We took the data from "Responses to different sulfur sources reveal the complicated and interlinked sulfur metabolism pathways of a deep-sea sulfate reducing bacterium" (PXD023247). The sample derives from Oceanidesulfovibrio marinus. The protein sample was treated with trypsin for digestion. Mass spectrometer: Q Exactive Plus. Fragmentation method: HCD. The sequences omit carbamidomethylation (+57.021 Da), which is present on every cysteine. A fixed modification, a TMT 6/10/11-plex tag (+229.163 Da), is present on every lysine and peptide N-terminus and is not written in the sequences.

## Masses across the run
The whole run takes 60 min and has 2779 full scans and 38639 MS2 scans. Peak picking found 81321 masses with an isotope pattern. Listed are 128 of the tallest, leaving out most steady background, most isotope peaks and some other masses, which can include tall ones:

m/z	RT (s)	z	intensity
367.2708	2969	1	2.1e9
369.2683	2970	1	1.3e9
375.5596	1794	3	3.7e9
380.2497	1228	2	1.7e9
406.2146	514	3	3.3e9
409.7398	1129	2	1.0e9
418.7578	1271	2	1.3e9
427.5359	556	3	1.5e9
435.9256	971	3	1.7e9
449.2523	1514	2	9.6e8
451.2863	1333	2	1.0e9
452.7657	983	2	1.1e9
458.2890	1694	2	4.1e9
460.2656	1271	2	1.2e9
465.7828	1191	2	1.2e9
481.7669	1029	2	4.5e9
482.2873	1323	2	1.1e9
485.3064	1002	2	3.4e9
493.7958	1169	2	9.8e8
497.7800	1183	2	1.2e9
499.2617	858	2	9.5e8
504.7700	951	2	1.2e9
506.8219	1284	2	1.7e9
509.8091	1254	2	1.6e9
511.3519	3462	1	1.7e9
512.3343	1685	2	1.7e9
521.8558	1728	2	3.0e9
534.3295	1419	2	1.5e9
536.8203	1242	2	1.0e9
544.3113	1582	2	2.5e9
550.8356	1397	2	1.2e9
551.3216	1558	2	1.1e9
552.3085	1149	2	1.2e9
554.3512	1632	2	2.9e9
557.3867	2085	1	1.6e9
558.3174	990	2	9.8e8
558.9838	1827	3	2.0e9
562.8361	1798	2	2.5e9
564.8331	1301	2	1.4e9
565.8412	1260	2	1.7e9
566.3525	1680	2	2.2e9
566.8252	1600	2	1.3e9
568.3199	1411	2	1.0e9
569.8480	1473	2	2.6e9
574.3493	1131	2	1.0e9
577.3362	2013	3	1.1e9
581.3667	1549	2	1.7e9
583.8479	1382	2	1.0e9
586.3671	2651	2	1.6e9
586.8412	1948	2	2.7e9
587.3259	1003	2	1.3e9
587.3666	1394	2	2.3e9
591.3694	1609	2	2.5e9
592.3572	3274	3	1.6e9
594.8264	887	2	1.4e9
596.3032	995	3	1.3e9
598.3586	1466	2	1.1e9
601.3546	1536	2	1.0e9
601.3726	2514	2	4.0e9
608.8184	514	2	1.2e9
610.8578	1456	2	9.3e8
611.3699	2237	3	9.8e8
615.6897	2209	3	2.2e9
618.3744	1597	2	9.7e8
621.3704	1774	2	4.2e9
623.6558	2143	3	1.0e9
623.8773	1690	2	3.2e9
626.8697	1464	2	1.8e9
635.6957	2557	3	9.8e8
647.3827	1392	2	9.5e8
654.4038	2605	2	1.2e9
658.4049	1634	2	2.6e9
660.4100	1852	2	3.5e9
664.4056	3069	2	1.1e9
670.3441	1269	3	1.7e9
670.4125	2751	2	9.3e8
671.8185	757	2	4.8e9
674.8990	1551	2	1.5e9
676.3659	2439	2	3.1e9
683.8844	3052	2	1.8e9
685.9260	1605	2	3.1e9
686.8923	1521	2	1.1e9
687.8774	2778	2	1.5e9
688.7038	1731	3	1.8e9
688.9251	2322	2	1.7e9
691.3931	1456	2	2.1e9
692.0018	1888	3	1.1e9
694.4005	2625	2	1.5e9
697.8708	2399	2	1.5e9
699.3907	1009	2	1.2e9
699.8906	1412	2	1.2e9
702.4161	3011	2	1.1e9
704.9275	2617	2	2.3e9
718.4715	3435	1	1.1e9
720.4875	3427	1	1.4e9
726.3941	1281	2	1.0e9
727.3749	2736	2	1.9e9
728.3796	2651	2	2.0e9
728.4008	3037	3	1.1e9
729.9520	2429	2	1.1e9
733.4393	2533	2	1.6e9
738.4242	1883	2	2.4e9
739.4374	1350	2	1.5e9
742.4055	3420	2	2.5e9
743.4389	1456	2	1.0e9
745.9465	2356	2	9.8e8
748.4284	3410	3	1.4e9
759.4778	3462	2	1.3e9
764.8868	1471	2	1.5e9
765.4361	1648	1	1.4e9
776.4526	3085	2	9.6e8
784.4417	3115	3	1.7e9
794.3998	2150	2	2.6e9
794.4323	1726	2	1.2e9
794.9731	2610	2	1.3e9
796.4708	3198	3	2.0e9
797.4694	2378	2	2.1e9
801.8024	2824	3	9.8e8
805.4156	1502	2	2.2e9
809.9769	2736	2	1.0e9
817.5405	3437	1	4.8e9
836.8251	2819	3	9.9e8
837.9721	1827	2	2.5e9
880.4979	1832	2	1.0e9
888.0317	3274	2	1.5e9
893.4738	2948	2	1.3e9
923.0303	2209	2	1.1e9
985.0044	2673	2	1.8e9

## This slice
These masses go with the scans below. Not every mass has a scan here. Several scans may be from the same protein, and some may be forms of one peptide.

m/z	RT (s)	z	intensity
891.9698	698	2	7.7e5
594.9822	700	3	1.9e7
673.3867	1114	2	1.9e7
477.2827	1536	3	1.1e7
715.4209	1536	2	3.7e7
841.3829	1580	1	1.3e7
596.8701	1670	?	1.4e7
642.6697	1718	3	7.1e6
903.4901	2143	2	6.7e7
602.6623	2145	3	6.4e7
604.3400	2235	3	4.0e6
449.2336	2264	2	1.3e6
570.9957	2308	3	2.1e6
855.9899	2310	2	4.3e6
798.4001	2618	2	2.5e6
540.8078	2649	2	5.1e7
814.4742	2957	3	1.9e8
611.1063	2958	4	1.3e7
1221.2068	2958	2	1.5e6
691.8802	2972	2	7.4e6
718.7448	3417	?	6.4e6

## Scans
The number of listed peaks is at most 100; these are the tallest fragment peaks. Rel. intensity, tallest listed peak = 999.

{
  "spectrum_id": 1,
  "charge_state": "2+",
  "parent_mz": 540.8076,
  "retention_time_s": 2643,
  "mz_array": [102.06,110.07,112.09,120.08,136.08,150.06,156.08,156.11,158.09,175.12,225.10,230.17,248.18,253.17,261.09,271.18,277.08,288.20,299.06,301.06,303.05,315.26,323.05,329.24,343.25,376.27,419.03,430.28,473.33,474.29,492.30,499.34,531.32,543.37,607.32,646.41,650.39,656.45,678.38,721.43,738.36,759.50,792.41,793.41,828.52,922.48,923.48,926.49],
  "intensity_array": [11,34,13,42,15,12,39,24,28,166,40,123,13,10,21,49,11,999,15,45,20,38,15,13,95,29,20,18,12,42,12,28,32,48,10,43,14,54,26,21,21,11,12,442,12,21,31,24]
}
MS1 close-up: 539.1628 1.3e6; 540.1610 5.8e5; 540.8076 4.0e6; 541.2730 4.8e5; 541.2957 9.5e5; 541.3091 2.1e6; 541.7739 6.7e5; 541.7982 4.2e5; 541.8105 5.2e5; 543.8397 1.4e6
Candidate sequences:
1) LMGFDIR	85%
Peaks accounted for: R-NH3 immonium (112.09), F immonium (120.08), y1-NH3 (158.09), y1 (175.12), tag ion (230.17), y2-NH3 (271.18), y2 (288.20), a1 (315.26), b1 (343.25), b2 (474.29), b3 (531.32), y5 (607.32), a4 (650.39), b4 (678.38), y6 (738.36), b5 (793.41)

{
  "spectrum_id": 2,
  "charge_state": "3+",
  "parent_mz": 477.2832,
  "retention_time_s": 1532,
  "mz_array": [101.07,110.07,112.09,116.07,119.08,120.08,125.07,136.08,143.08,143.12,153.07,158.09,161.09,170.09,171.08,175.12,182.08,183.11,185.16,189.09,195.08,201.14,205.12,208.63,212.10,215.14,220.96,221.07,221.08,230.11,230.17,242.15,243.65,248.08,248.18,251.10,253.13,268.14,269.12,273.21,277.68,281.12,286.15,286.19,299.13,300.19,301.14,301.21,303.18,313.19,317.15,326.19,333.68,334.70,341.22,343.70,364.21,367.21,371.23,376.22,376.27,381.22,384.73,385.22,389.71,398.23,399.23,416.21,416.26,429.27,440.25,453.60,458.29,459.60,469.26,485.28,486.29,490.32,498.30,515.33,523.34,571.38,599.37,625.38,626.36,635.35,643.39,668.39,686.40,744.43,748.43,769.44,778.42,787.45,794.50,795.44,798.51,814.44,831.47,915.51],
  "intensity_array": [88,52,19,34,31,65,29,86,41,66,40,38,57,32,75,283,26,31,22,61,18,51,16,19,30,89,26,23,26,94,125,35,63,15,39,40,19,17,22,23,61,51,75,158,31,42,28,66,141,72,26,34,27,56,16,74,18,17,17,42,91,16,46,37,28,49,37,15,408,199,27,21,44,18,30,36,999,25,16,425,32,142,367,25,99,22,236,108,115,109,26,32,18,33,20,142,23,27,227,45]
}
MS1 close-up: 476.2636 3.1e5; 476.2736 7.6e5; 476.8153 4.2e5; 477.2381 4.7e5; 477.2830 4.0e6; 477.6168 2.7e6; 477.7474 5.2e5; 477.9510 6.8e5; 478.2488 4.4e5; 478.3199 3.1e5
Candidate sequences:
1) AQGISTQVLQR	99%
Peaks accounted for: Q immonium (101.07), R-NH3 immonium (112.09), y1-NH3 (158.09), internal-ST-CO (161.09), internal-ST-H2O (171.08), y1 (175.12), internal-ST (189.09), y3²⁺ (208.63), internal-TQ-H2O (212.10), internal-TQ (230.11), tag ion (230.17), internal-LQ (242.15), a1 (273.21), y2-NH3 (286.15), internal-STQ-H2O (299.13), b1 (301.21), y2 (303.18), internal-STQ (317.15), internal-QVL (341.22), y6-NH3²⁺ (364.21), y3-NH3 (399.23), internal-STQV (416.21), y3 (416.26), b2 (429.27), a3 (458.29), b3-NH3 (469.26), b3 (486.29), y4-NH3 (498.30), y4 (515.33), a4 (571.38), b4 (599.37), y5-NH3 (626.36), y5 (643.39), b5-H2O (668.39), b5 (686.40), y6 (744.43), b6-H2O (769.44), b6 (787.45), y7-NH3 (814.44), y7 (831.47), b7 (915.51)

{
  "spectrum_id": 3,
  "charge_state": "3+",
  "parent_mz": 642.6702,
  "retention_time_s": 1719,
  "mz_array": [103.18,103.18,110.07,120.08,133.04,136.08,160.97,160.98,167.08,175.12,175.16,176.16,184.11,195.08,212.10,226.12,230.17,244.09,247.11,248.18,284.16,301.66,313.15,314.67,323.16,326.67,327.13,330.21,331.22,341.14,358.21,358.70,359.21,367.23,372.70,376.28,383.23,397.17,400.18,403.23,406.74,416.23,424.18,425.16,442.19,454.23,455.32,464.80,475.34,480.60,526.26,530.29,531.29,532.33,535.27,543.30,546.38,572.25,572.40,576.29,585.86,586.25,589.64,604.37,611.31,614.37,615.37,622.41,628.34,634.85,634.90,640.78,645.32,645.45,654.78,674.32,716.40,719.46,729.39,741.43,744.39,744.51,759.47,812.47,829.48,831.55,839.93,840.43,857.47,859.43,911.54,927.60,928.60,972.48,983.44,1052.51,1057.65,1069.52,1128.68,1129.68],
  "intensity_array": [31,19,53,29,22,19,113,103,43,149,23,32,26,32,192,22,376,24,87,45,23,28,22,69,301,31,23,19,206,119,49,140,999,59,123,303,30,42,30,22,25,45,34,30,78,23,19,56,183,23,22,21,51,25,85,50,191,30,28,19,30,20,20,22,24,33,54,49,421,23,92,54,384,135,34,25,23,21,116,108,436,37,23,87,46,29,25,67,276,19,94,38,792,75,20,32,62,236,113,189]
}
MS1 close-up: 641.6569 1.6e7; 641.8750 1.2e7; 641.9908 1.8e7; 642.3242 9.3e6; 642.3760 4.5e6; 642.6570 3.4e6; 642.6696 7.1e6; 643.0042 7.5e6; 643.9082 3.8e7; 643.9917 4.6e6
Candidate sequences:
1) HYDVIPNETPGALDR	99%
Peaks accounted for: H immonium (110.07), Y immonium (136.08), y1 (175.12), internal-PGA (226.12), tag ion (230.17), y6²⁺ (314.67), b3²⁺ (323.16), internal-PNE (341.14), b1 (367.23), b4²⁺ (372.70), y3 (403.23), internal-PNET (442.19), internal-IPNE (454.23), y10-H2O²⁺ (526.26), b2 (530.29), y5 (531.29), y10²⁺ (535.27), y6-NH3 (611.31), y6 (628.34), b3 (645.32), a4 (716.40), y7 (729.39), b4 (744.39), a5 (829.48), b5 (857.47), y9 (972.48), y10-NH3 (1052.51), y10 (1069.52)

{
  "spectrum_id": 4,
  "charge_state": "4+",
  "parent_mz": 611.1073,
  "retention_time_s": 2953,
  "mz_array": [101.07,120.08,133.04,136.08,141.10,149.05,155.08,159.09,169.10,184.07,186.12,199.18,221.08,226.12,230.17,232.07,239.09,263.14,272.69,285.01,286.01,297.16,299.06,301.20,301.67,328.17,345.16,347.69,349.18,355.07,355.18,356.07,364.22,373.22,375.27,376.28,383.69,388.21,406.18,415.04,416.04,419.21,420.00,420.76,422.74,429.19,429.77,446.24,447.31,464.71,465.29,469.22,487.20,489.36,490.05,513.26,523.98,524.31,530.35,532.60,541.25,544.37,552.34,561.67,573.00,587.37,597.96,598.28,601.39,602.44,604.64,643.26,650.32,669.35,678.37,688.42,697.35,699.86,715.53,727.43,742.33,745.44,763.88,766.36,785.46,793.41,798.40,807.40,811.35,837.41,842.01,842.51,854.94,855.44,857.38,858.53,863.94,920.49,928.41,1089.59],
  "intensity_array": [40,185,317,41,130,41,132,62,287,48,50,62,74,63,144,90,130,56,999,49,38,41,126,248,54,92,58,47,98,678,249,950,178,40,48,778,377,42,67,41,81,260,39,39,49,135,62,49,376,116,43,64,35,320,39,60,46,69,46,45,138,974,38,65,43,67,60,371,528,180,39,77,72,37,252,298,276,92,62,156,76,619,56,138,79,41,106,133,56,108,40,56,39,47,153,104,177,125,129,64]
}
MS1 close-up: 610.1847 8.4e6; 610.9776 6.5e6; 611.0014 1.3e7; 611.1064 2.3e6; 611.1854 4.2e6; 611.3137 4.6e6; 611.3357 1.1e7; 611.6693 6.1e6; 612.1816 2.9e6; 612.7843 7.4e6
Candidate sequences:
1) TDEPLDRDQVQSLLLLK	90%
Peaks accounted for: Q immonium (101.07), tag ion (230.17), y1 (376.28), b2 (446.24), y2 (489.36), y3 (602.44), b9²⁺ (650.32), b10²⁺ (699.86), y4 (715.53), b11²⁺ (763.88), b12-H2O²⁺ (798.40), b12²⁺ (807.40), b13-H2O²⁺ (854.94), b13-NH3²⁺ (855.44), b13²⁺ (863.94), b14²⁺ (920.49)

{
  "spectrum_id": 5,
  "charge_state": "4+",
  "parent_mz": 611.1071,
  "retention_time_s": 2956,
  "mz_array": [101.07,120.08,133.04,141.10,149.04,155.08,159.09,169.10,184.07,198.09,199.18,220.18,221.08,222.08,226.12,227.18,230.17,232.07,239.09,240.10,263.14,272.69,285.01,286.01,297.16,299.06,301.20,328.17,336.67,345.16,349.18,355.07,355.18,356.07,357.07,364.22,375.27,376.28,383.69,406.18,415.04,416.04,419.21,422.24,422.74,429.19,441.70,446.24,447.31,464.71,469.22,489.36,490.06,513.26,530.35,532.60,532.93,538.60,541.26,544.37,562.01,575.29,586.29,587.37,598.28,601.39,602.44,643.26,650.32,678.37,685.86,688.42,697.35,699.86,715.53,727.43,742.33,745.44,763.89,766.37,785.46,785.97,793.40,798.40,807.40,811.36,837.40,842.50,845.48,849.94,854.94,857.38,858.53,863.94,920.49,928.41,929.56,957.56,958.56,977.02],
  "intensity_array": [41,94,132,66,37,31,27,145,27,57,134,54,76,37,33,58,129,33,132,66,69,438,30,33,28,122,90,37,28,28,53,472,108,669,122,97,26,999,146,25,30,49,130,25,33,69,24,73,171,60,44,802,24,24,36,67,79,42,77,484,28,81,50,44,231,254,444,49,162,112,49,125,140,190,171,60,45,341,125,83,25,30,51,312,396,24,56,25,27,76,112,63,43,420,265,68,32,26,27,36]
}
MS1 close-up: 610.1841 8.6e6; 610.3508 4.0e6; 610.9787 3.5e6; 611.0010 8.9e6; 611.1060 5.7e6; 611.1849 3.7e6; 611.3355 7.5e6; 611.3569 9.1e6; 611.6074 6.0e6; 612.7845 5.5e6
Same precursor as scan 4 and at about the same time. Recurring here: that scan's b11²⁺, b12²⁺, b13²⁺, b14²⁺, y1, y2, y3 and y4.
Candidate sequences:
1) TDEPLDRDQVQSLLLLK	99%
Peaks accounted for: Q immonium (101.07), tag ion (230.17), y1 (376.28), b2 (446.24), y2 (489.36), b3 (575.29), b8²⁺ (586.29), y3 (602.44), b9²⁺ (650.32), b10²⁺ (699.86), y4 (715.53), b11²⁺ (763.89), b12-H2O²⁺ (798.40), b12²⁺ (807.40), b13-H2O²⁺ (854.94), b13²⁺ (863.94), b14²⁺ (920.49), b15²⁺ (977.02)

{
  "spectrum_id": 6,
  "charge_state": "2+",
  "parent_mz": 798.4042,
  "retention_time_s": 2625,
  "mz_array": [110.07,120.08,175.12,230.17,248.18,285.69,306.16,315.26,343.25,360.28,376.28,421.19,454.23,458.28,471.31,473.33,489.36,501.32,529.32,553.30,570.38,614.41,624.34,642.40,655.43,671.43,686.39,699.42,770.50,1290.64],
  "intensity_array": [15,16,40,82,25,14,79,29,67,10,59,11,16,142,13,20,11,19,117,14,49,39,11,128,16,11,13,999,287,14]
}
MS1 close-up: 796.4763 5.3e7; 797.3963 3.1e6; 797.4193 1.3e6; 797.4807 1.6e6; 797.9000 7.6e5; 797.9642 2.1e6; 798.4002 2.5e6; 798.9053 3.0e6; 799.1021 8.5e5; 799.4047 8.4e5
Candidate sequences:
1) IQIAEFEDDMR	90%
Peaks accounted for: F immonium (120.08), y1 (175.12), tag ion (230.17), y2 (306.16), a1 (315.26), b1 (343.25), y3 (421.19), b2 (471.31), b4 (655.43), b9 (1290.64)

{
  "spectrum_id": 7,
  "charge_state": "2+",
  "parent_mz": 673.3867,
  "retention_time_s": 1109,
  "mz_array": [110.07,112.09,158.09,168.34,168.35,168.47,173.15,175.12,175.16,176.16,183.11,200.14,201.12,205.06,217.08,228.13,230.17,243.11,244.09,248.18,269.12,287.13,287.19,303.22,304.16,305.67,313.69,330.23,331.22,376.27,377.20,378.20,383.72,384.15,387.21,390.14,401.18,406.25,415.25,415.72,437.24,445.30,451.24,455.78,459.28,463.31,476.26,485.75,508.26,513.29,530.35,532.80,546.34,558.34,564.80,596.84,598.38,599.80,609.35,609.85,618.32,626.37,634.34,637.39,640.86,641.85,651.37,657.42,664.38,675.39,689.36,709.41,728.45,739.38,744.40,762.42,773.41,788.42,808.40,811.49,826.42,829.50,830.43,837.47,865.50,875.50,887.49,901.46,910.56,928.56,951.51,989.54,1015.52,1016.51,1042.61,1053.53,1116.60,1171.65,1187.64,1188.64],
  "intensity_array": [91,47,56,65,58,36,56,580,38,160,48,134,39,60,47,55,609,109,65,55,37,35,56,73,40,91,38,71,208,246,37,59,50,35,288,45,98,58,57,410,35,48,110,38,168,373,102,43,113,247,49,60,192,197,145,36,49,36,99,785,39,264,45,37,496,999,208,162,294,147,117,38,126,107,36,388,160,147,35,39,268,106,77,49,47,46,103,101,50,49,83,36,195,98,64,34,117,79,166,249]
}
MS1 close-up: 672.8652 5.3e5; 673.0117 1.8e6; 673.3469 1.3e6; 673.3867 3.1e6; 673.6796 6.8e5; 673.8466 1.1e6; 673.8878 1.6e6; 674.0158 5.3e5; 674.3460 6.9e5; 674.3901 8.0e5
Candidate sequences:
1) TQVVATVNER	99%
Peaks accounted for: R-NH3 immonium (112.09), y1-NH3 (158.09), y1 (175.12), tag ion (230.17), y2-NH3 (287.13), a1 (303.22), y2 (304.16), b1 (331.22), y3-NH3 (401.18), b2 (459.28), a3 (530.35), b3 (558.34), y5 (618.32), b4 (657.42), prec-H2O²⁺ (664.38), y6 (689.36), b5 (728.45), y7 (788.42), b6-H2O (811.49), b6 (829.50), y8 (887.49), b7 (928.56), b8 (1042.61), b9 (1171.65)

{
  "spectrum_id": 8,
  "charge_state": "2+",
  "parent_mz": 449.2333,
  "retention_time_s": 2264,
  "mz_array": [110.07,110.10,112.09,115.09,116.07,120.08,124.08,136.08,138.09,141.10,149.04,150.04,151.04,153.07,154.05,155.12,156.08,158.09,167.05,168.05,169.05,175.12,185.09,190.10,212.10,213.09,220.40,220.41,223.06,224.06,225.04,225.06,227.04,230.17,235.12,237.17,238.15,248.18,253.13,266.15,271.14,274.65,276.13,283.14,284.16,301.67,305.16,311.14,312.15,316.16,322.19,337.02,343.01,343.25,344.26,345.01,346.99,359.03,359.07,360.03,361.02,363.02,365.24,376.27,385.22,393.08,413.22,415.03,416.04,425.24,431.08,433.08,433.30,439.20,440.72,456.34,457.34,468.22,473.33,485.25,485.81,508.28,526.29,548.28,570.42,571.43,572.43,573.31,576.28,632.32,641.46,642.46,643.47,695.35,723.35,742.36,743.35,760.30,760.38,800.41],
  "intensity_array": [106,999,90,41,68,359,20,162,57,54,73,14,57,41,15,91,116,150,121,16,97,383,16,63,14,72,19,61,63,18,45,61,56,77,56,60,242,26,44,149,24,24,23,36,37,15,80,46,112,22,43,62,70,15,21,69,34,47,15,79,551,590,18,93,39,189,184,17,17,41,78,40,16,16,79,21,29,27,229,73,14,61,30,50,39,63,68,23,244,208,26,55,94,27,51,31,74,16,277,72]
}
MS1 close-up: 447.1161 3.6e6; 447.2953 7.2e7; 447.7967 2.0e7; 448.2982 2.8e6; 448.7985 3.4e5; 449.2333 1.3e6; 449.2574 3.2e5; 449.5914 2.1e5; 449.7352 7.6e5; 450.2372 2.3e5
Candidate sequences: no reliable match

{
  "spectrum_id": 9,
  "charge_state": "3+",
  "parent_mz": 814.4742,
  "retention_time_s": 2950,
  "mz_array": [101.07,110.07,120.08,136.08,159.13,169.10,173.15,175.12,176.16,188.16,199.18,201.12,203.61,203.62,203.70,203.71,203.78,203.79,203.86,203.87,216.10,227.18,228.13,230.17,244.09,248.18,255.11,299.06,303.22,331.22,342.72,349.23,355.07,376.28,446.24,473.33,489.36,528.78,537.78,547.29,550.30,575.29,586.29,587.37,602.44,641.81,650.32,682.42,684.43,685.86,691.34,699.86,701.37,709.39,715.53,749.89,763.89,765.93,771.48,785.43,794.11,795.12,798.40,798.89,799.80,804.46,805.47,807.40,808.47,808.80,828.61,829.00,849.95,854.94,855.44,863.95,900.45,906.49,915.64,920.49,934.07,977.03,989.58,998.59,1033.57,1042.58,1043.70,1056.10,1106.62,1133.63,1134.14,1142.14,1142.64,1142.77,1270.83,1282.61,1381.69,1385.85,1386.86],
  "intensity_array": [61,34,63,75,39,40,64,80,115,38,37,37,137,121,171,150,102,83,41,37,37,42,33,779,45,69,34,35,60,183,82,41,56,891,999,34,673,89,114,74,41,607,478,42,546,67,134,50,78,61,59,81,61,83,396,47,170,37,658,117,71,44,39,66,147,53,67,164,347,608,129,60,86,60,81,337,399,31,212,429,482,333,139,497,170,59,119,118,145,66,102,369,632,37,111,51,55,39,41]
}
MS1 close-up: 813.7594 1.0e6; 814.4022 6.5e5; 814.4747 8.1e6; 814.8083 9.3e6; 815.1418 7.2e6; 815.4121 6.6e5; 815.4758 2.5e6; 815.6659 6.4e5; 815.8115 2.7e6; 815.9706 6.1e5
The same neutral mass as scan 4, at another charge and at about the same time. The peaks in common include scan 4's b11²⁺, b12²⁺, b13²⁺, b14²⁺, y1, y2, y3 and y4.
Candidate sequences:
1) TDEPLDRDQVQSLLLLK	99%
Peaks accounted for: Q immonium (101.07), internal-LL-CO (199.18), internal-SL (201.12), internal-QS (216.10), internal-LL (227.18), internal-QV (228.13), tag ion (230.17), internal-DQ (244.09), a1 (303.22), b1 (331.22), y1 (376.28), b2 (446.24), y2 (489.36), b7²⁺ (528.78), a3 (547.29), b3 (575.29), b8²⁺ (586.29), y3 (602.44), b9-NH3²⁺ (641.81), b9²⁺ (650.32), y10-H2O²⁺ (684.43), b10-NH3²⁺ (691.34), b10²⁺ (699.86), y4 (715.53), b11²⁺ (763.89), y11²⁺ (771.48), b5 (785.43), b12-H2O²⁺ (798.40), b12-NH3²⁺ (798.89), b12²⁺ (807.40), prec-H2O³⁺ (808.47), prec-NH3³⁺ (808.80), y5 (828.61), y12²⁺ (829.00), b13-H2O²⁺ (854.94), b13-H2O²⁺+i (855.44), b13²⁺ (863.95), b6 (900.45), y6 (915.64), b14²⁺ (920.49), y14²⁺ (934.07), b15²⁺ (977.03), y15-H2O²⁺ (989.58), y15²⁺ (998.59), b16²⁺ (1033.57), y7 (1043.70), y16²⁺ (1056.10), y8 (1142.77), y9 (1270.83), b9-NH3 (1282.61), b10-NH3 (1381.69), y10 (1385.85), y10+i (1386.86)

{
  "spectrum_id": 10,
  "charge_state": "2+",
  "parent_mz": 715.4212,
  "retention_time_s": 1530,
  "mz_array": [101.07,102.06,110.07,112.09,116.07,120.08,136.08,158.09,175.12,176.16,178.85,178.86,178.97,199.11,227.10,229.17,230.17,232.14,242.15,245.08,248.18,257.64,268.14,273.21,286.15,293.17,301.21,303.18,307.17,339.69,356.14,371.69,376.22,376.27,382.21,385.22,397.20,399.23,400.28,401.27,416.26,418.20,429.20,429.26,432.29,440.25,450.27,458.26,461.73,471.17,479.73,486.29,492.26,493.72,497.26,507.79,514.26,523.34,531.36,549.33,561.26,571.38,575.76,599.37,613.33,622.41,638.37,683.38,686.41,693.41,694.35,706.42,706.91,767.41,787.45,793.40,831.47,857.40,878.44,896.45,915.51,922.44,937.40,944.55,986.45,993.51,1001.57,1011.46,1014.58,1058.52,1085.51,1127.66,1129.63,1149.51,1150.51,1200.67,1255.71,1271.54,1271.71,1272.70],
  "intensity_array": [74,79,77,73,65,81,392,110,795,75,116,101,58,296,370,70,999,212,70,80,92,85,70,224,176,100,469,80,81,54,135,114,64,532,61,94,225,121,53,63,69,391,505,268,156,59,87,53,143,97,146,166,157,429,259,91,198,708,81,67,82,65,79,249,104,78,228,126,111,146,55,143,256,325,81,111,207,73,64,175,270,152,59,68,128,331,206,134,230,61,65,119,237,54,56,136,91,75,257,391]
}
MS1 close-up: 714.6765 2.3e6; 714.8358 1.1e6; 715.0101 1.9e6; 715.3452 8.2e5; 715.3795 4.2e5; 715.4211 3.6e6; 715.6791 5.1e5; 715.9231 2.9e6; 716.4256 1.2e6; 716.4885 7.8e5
The same neutral mass as scan 2, at another charge and at about the same time. The peaks in common include scan 2's b4, b5, b6, b7, y1, y2, y3 and y7.
Candidate sequences:
1) AQGISTQVLQR	99%
Peaks accounted for: Q immonium (101.07), R-NH3 immonium (112.09), y1-NH3 (158.09), y1 (175.12), tag ion (230.17), a1 (273.21), y2-NH3 (286.15), b1 (301.21), y2 (303.18), y3-NH3 (399.23), a2 (401.27), y3 (416.26), b2 (429.26), b3 (486.29), a4 (571.38), b4 (599.37), b5 (686.41), prec-H2O²⁺ (706.42), prec-NH3²⁺ (706.91), b6 (787.45), y7 (831.47), b7 (915.51), y8 (944.55), y9 (1001.57), b8 (1014.58), b9 (1127.66), y10 (1129.63), b10 (1255.71)
Further peaks fit a co-eluting peptide: M(ox)HVEDEYPEEDFK, 3+, precursor 714.68. Ions: y1 (376.27), b2 (514.26), y2 (523.34), b3 (613.33), y3 (638.37), y4 (767.41), b5 (857.40), y5 (896.45), b6 (986.45), y6 (993.51), b7 (1149.51)

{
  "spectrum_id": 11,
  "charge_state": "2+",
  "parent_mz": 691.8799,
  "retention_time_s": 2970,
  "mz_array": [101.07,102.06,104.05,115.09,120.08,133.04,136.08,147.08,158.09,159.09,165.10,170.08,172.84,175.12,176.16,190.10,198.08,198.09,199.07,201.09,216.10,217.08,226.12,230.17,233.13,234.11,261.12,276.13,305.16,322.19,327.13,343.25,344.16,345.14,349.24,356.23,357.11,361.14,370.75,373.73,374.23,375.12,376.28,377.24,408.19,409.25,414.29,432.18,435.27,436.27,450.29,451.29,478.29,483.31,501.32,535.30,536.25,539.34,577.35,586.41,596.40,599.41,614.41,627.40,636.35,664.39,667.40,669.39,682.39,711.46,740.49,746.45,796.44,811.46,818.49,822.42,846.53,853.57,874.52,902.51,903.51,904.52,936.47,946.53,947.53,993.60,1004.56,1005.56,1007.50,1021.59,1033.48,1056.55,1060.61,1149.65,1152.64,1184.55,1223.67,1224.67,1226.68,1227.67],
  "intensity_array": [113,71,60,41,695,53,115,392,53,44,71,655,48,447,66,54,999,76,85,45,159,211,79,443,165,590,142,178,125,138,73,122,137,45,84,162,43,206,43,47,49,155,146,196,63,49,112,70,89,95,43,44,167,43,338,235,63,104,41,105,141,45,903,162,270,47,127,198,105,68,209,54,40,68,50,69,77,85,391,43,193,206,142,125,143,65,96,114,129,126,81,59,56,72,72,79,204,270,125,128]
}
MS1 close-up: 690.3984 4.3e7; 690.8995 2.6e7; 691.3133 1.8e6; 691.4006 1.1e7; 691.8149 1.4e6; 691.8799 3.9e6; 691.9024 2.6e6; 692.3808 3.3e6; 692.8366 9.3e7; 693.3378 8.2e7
Candidate sequences:
1) IASLPYFQSQ	99%
Peaks accounted for: Q immonium (101.07), F immonium (120.08), Y immonium (136.08), y1 (147.08), y2-H2O (216.10), y2-NH3 (217.08), tag ion (230.17), y2 (234.11), b1 (343.25), y3-H2O (344.16), y3-NH3 (345.14), internal-PYF (408.19), b2 (414.29), b3-H2O (483.31), b3 (501.32), internal-PYFQ (536.25), a4 (586.41), b4-H2O (596.40), b4 (614.41), b5 (711.46), a6 (846.53), b6 (874.52), a7 (993.60), b7 (1021.59), b8 (1149.65)

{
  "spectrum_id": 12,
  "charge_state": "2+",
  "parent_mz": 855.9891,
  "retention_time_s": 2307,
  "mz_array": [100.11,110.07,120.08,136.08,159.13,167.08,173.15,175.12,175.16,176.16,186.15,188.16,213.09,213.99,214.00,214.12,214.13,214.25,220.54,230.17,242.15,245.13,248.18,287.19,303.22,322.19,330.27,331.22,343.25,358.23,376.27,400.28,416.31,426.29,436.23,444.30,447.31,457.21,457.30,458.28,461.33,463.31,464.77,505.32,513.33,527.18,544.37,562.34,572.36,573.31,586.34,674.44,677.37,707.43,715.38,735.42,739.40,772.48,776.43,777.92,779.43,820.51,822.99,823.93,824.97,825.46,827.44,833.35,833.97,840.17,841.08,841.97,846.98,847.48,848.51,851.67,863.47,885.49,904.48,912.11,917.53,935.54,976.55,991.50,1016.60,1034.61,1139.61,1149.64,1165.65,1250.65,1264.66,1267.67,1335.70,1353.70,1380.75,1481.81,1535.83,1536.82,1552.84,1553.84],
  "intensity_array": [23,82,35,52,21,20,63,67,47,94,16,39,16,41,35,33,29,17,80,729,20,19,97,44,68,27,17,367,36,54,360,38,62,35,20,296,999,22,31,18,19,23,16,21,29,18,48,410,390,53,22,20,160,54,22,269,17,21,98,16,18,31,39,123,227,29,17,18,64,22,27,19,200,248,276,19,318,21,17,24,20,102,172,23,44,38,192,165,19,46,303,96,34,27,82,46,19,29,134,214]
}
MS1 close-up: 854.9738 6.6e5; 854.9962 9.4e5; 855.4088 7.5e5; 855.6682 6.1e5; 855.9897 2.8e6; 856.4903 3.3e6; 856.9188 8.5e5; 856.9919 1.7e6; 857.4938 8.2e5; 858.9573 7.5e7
Candidate sequences:
1) TLQYLSVDDAK	99%
Peaks accounted for: Y immonium (136.08), tag ion (230.17), internal-LQ (242.15), a1 (303.22), b1 (331.22), y1 (376.27), a2 (416.31), b2-H2O (426.29), b2 (444.30), y2 (447.31), a3 (544.37), y3 (562.34), b3 (572.36), y4 (677.37), a4 (707.43), b4 (735.42), y5 (776.43), a5 (820.51), prec-H2O²⁺ (846.98), prec-NH3²⁺ (847.48), b5 (848.51), y6 (863.47), b6-H2O (917.53), b6 (935.54), y7 (976.55), b7-H2O (1016.60), b7 (1034.61), y8 (1139.61), b8 (1149.64), y9-NH3 (1250.65), b9 (1264.66), y9 (1267.67), b10 (1335.70), y10 (1380.75)

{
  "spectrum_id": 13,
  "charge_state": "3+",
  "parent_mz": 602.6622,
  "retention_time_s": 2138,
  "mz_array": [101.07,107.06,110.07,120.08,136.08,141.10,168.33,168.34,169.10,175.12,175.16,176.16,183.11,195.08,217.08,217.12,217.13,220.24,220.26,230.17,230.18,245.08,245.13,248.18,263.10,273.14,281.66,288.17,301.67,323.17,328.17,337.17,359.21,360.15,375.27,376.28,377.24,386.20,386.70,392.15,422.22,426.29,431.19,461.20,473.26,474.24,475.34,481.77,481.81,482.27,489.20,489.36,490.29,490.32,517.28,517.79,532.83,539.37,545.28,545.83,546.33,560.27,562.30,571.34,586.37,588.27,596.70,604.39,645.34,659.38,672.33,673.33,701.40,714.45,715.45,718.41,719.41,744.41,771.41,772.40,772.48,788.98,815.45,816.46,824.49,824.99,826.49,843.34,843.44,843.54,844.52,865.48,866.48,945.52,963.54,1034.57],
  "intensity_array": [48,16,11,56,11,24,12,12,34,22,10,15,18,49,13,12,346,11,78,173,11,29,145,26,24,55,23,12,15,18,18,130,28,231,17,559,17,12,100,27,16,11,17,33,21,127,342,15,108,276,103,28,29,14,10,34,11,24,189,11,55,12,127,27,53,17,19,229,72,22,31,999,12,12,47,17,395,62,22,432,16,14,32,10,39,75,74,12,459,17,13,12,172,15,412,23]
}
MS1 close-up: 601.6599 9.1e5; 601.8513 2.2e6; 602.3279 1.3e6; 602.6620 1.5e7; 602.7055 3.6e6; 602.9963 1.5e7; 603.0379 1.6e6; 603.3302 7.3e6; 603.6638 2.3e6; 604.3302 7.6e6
Candidate sequences:
1) EDAQVAPFDEVK	99%
Peaks accounted for: Q immonium (101.07), F immonium (120.08), internal-AP-CO (141.10), internal-AP (169.10), internal-DE-CO (217.08), internal-PF-CO (217.13), tag ion (230.17), internal-DE (245.08), internal-PF (245.13), internal-FD (263.10), b1 (359.21), internal-PFD (360.15), y1 (376.28), internal-FDE (392.15), internal-APFD (431.19), y6-H2O²⁺ (473.26), b2 (474.24), y2 (475.34), y6²⁺ (482.27), internal-PFDE (489.20), a3 (517.28), y7²⁺ (517.79), b3 (545.28), y3-H2O (586.37), internal-PFDEV (588.27), y3 (604.39), a4 (645.34), b4 (673.33), y4-H2O (701.40), y4 (719.41), a5 (744.41), b5 (772.40), a6 (815.45), b6 (843.44), y5 (866.48), y6-H2O (945.52), y6 (963.54), y7 (1034.57)

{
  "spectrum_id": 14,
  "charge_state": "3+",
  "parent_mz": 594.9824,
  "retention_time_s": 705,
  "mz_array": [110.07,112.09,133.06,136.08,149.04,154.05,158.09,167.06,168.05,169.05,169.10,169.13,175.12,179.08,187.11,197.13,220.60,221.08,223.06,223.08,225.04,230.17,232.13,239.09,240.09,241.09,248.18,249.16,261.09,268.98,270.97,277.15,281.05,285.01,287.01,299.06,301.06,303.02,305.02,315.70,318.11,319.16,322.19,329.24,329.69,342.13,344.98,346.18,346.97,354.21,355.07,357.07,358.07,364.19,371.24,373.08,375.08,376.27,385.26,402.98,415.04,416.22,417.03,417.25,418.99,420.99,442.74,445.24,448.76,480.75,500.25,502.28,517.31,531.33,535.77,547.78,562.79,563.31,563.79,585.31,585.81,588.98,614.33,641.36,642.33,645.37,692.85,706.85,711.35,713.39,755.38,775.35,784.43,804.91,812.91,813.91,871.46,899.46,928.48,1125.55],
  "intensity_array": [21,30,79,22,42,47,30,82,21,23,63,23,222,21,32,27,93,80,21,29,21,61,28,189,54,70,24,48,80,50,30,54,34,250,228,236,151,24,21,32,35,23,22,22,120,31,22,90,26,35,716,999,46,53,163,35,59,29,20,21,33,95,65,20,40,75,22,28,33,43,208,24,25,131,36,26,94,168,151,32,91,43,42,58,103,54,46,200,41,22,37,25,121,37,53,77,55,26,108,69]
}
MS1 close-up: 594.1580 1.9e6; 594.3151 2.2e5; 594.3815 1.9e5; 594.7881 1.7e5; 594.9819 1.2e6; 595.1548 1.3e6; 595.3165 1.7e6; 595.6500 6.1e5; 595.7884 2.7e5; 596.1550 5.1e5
Candidate sequences:
1) SGQRPEDAVNEPVR	99%
Peaks accounted for: R-NH3 immonium (112.09), y1-NH3 (158.09), y1 (175.12), tag ion (230.17), b4²⁺ (329.69), internal-PED (342.13), y3-NH3 (354.21), y3 (371.24), b6²⁺ (442.74), b7²⁺ (500.25), b3 (502.28), b8²⁺ (535.77), b9²⁺ (585.31), prec-H2O³⁺ (588.98), y5 (614.33), b4-NH3 (641.36), b10²⁺ (642.33), b11²⁺ (706.85), y6 (713.39), b12²⁺ (755.38), y7 (784.43), b13²⁺ (804.91), y8 (899.46), y10 (1125.55)

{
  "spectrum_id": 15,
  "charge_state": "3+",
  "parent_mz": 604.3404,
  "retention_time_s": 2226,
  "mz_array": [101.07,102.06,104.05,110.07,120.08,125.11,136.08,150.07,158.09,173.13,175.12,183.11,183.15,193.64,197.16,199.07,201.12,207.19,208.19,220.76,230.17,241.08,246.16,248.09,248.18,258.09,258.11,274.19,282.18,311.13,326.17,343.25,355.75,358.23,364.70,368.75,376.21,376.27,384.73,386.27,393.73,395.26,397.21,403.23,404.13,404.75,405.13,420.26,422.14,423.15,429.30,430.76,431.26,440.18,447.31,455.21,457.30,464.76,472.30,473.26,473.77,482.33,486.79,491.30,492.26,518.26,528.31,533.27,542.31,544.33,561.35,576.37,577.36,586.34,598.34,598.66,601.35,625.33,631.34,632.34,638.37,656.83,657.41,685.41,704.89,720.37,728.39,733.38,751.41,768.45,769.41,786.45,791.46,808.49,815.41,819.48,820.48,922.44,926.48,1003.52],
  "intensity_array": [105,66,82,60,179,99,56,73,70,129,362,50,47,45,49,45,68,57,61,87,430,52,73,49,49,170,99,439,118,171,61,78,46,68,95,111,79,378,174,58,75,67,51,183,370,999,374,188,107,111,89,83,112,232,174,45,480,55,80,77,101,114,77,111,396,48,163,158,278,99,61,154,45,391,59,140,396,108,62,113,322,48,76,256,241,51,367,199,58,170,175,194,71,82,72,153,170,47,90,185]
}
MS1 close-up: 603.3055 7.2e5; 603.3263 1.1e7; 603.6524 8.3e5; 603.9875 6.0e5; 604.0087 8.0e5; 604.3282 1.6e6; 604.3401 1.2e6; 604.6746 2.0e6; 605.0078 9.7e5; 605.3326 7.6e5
Candidate sequences:
1) RLPPDFQPLDEVR	99%
Peaks accounted for: Q immonium (101.07), E immonium (102.06), F immonium (120.08), y1-NH3 (158.09), y1 (175.12), b1²⁺ (193.64), tag ion (230.17), y2 (274.19), internal-PLD (326.17), y6²⁺ (364.70), b1 (386.27), y3 (403.23), b5²⁺ (404.75), internal-PLDE (455.21), b2-NH3 (482.33), y4 (518.26), b7²⁺ (542.31), prec-H2O³⁺ (598.34), prec-NH3³⁺ (598.66), y5 (631.34), b9-H2O²⁺ (638.37), y11²⁺ (656.83), b10²⁺ (704.89), y6 (728.39), b11²⁺ (769.41), b5-NH3 (791.46), b5 (808.49), y8 (1003.52)

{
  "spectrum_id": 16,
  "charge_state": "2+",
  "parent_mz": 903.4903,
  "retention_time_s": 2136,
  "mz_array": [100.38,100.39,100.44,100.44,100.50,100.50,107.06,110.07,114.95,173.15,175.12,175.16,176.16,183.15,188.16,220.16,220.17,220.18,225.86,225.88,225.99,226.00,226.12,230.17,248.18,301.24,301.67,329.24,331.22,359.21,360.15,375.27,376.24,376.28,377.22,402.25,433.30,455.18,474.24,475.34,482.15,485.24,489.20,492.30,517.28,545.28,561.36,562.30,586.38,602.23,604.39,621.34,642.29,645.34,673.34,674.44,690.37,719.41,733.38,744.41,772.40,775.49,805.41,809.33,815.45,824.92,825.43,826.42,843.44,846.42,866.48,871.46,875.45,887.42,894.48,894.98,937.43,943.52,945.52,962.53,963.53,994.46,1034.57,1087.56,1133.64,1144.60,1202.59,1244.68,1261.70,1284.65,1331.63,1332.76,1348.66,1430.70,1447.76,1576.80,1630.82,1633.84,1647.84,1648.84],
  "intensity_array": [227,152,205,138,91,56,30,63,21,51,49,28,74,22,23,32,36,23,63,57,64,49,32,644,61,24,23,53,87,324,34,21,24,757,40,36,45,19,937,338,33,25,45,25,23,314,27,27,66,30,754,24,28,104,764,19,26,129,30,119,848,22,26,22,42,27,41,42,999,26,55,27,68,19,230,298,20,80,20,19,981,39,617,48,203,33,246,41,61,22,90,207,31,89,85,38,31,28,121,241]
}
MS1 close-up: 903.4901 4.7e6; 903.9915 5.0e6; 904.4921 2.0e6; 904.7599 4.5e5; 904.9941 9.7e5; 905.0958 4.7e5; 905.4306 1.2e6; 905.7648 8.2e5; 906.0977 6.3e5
Same neutral mass as scan 13, in a different charge state and at about the same time. Recurring here: that scan's b6, y1, y2, y3, y4, y5, y6 and y7.
Candidate sequences:
1) EDAQVAPFDEVK	99%
Peaks accounted for: tag ion (230.17), a1 (331.22), b1 (359.21), internal-PFD (360.15), y1 (376.28), b2 (474.24), y2 (475.34), internal-PFDE (489.20), a3 (517.28), b3 (545.28), y3-H2O (586.38), y3 (604.39), a4 (645.34), b4 (673.34), y4 (719.41), a5 (744.41), b5 (772.40), a6 (815.45), b6-H2O (825.43), b6-H2O+i (826.42), b6 (843.44), y5 (866.48), prec-H2O²⁺ (894.48), prec-NH3²⁺ (894.98), y6-H2O (945.52), y6 (963.53), y7 (1034.57), b8 (1087.56), y8 (1133.64), b9 (1202.59), y9-NH3 (1244.68), y9 (1261.70), b10 (1331.63), b11 (1430.70), y11 (1447.76)

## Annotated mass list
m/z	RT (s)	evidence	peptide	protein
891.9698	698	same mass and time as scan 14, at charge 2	SGQRPEDAVNEPVR	Hydroxyacid dehydrogenase (A0ABX6NI82)
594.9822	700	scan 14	SGQRPEDAVNEPVR	Hydroxyacid dehydrogenase (A0ABX6NI82)
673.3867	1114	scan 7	TQVVATVNER	Periplasmic chaperone PpiD (A0A6P1ZM27)
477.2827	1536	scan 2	AQGISTQVLQR	Periplasmic chaperone PpiD (A0A6P1ZM27)
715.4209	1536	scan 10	AQGISTQVLQR	Periplasmic chaperone PpiD (A0A6P1ZM27)
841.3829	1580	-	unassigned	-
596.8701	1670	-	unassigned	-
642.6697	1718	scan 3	HYDVIPNETPGALDR	Hydroxyacid dehydrogenase (A0ABX6NI82)
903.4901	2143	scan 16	EDAQVAPFDEVK	Periplasmic chaperone PpiD (A0A6P1ZM27)
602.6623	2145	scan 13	EDAQVAPFDEVK	Periplasmic chaperone PpiD (A0A6P1ZM27)
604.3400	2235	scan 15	RLPPDFQPLDEVR	Periplasmic chaperone PpiD (A0A6P1ZM27)
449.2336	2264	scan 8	unassigned	-
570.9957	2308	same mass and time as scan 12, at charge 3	TLQYLSVDDAK	Periplasmic chaperone PpiD (A0A6P1ZM27)
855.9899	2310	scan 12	TLQYLSVDDAK	Periplasmic chaperone PpiD (A0A6P1ZM27)
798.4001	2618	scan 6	IQIAEFEDDMR	Periplasmic chaperone PpiD (A0A6P1ZM27)
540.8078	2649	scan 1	LMGFDIR	Hydroxyacid dehydrogenase (A0ABX6NI82)
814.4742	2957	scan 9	TDEPLDRDQVQSLLLLK	Periplasmic chaperone PpiD (A0A6P1ZM27)
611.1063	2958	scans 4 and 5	TDEPLDRDQVQSLLLLK	Periplasmic chaperone PpiD (A0A6P1ZM27)
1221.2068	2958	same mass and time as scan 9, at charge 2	TDEPLDRDQVQSLLLLK	Periplasmic chaperone PpiD (A0A6P1ZM27)
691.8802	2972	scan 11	IASLPYFQSQ	Periplasmic chaperone PpiD (A0A6P1ZM27)
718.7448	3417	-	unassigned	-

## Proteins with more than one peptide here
- Scans 1, 3 and 14: 3 peptides of Hydroxyacid dehydrogenase (E8L03_15975, A0ABX6NI82). These scans cover residues 23-37, 165-171 and 320-333 of its 333 residues.
- Scans 2, 4, 5, 6, 7, 9, 10, 11, 12, 13, 15 and 16: 8 peptides of Periplasmic chaperone PpiD (DQK91_00200, A0A6P1ZM27). These scans cover residues 38-47, 79-89, 116-125, 143-153, 188-198, 368-379, 426-442 and 476-488 of its 630 residues.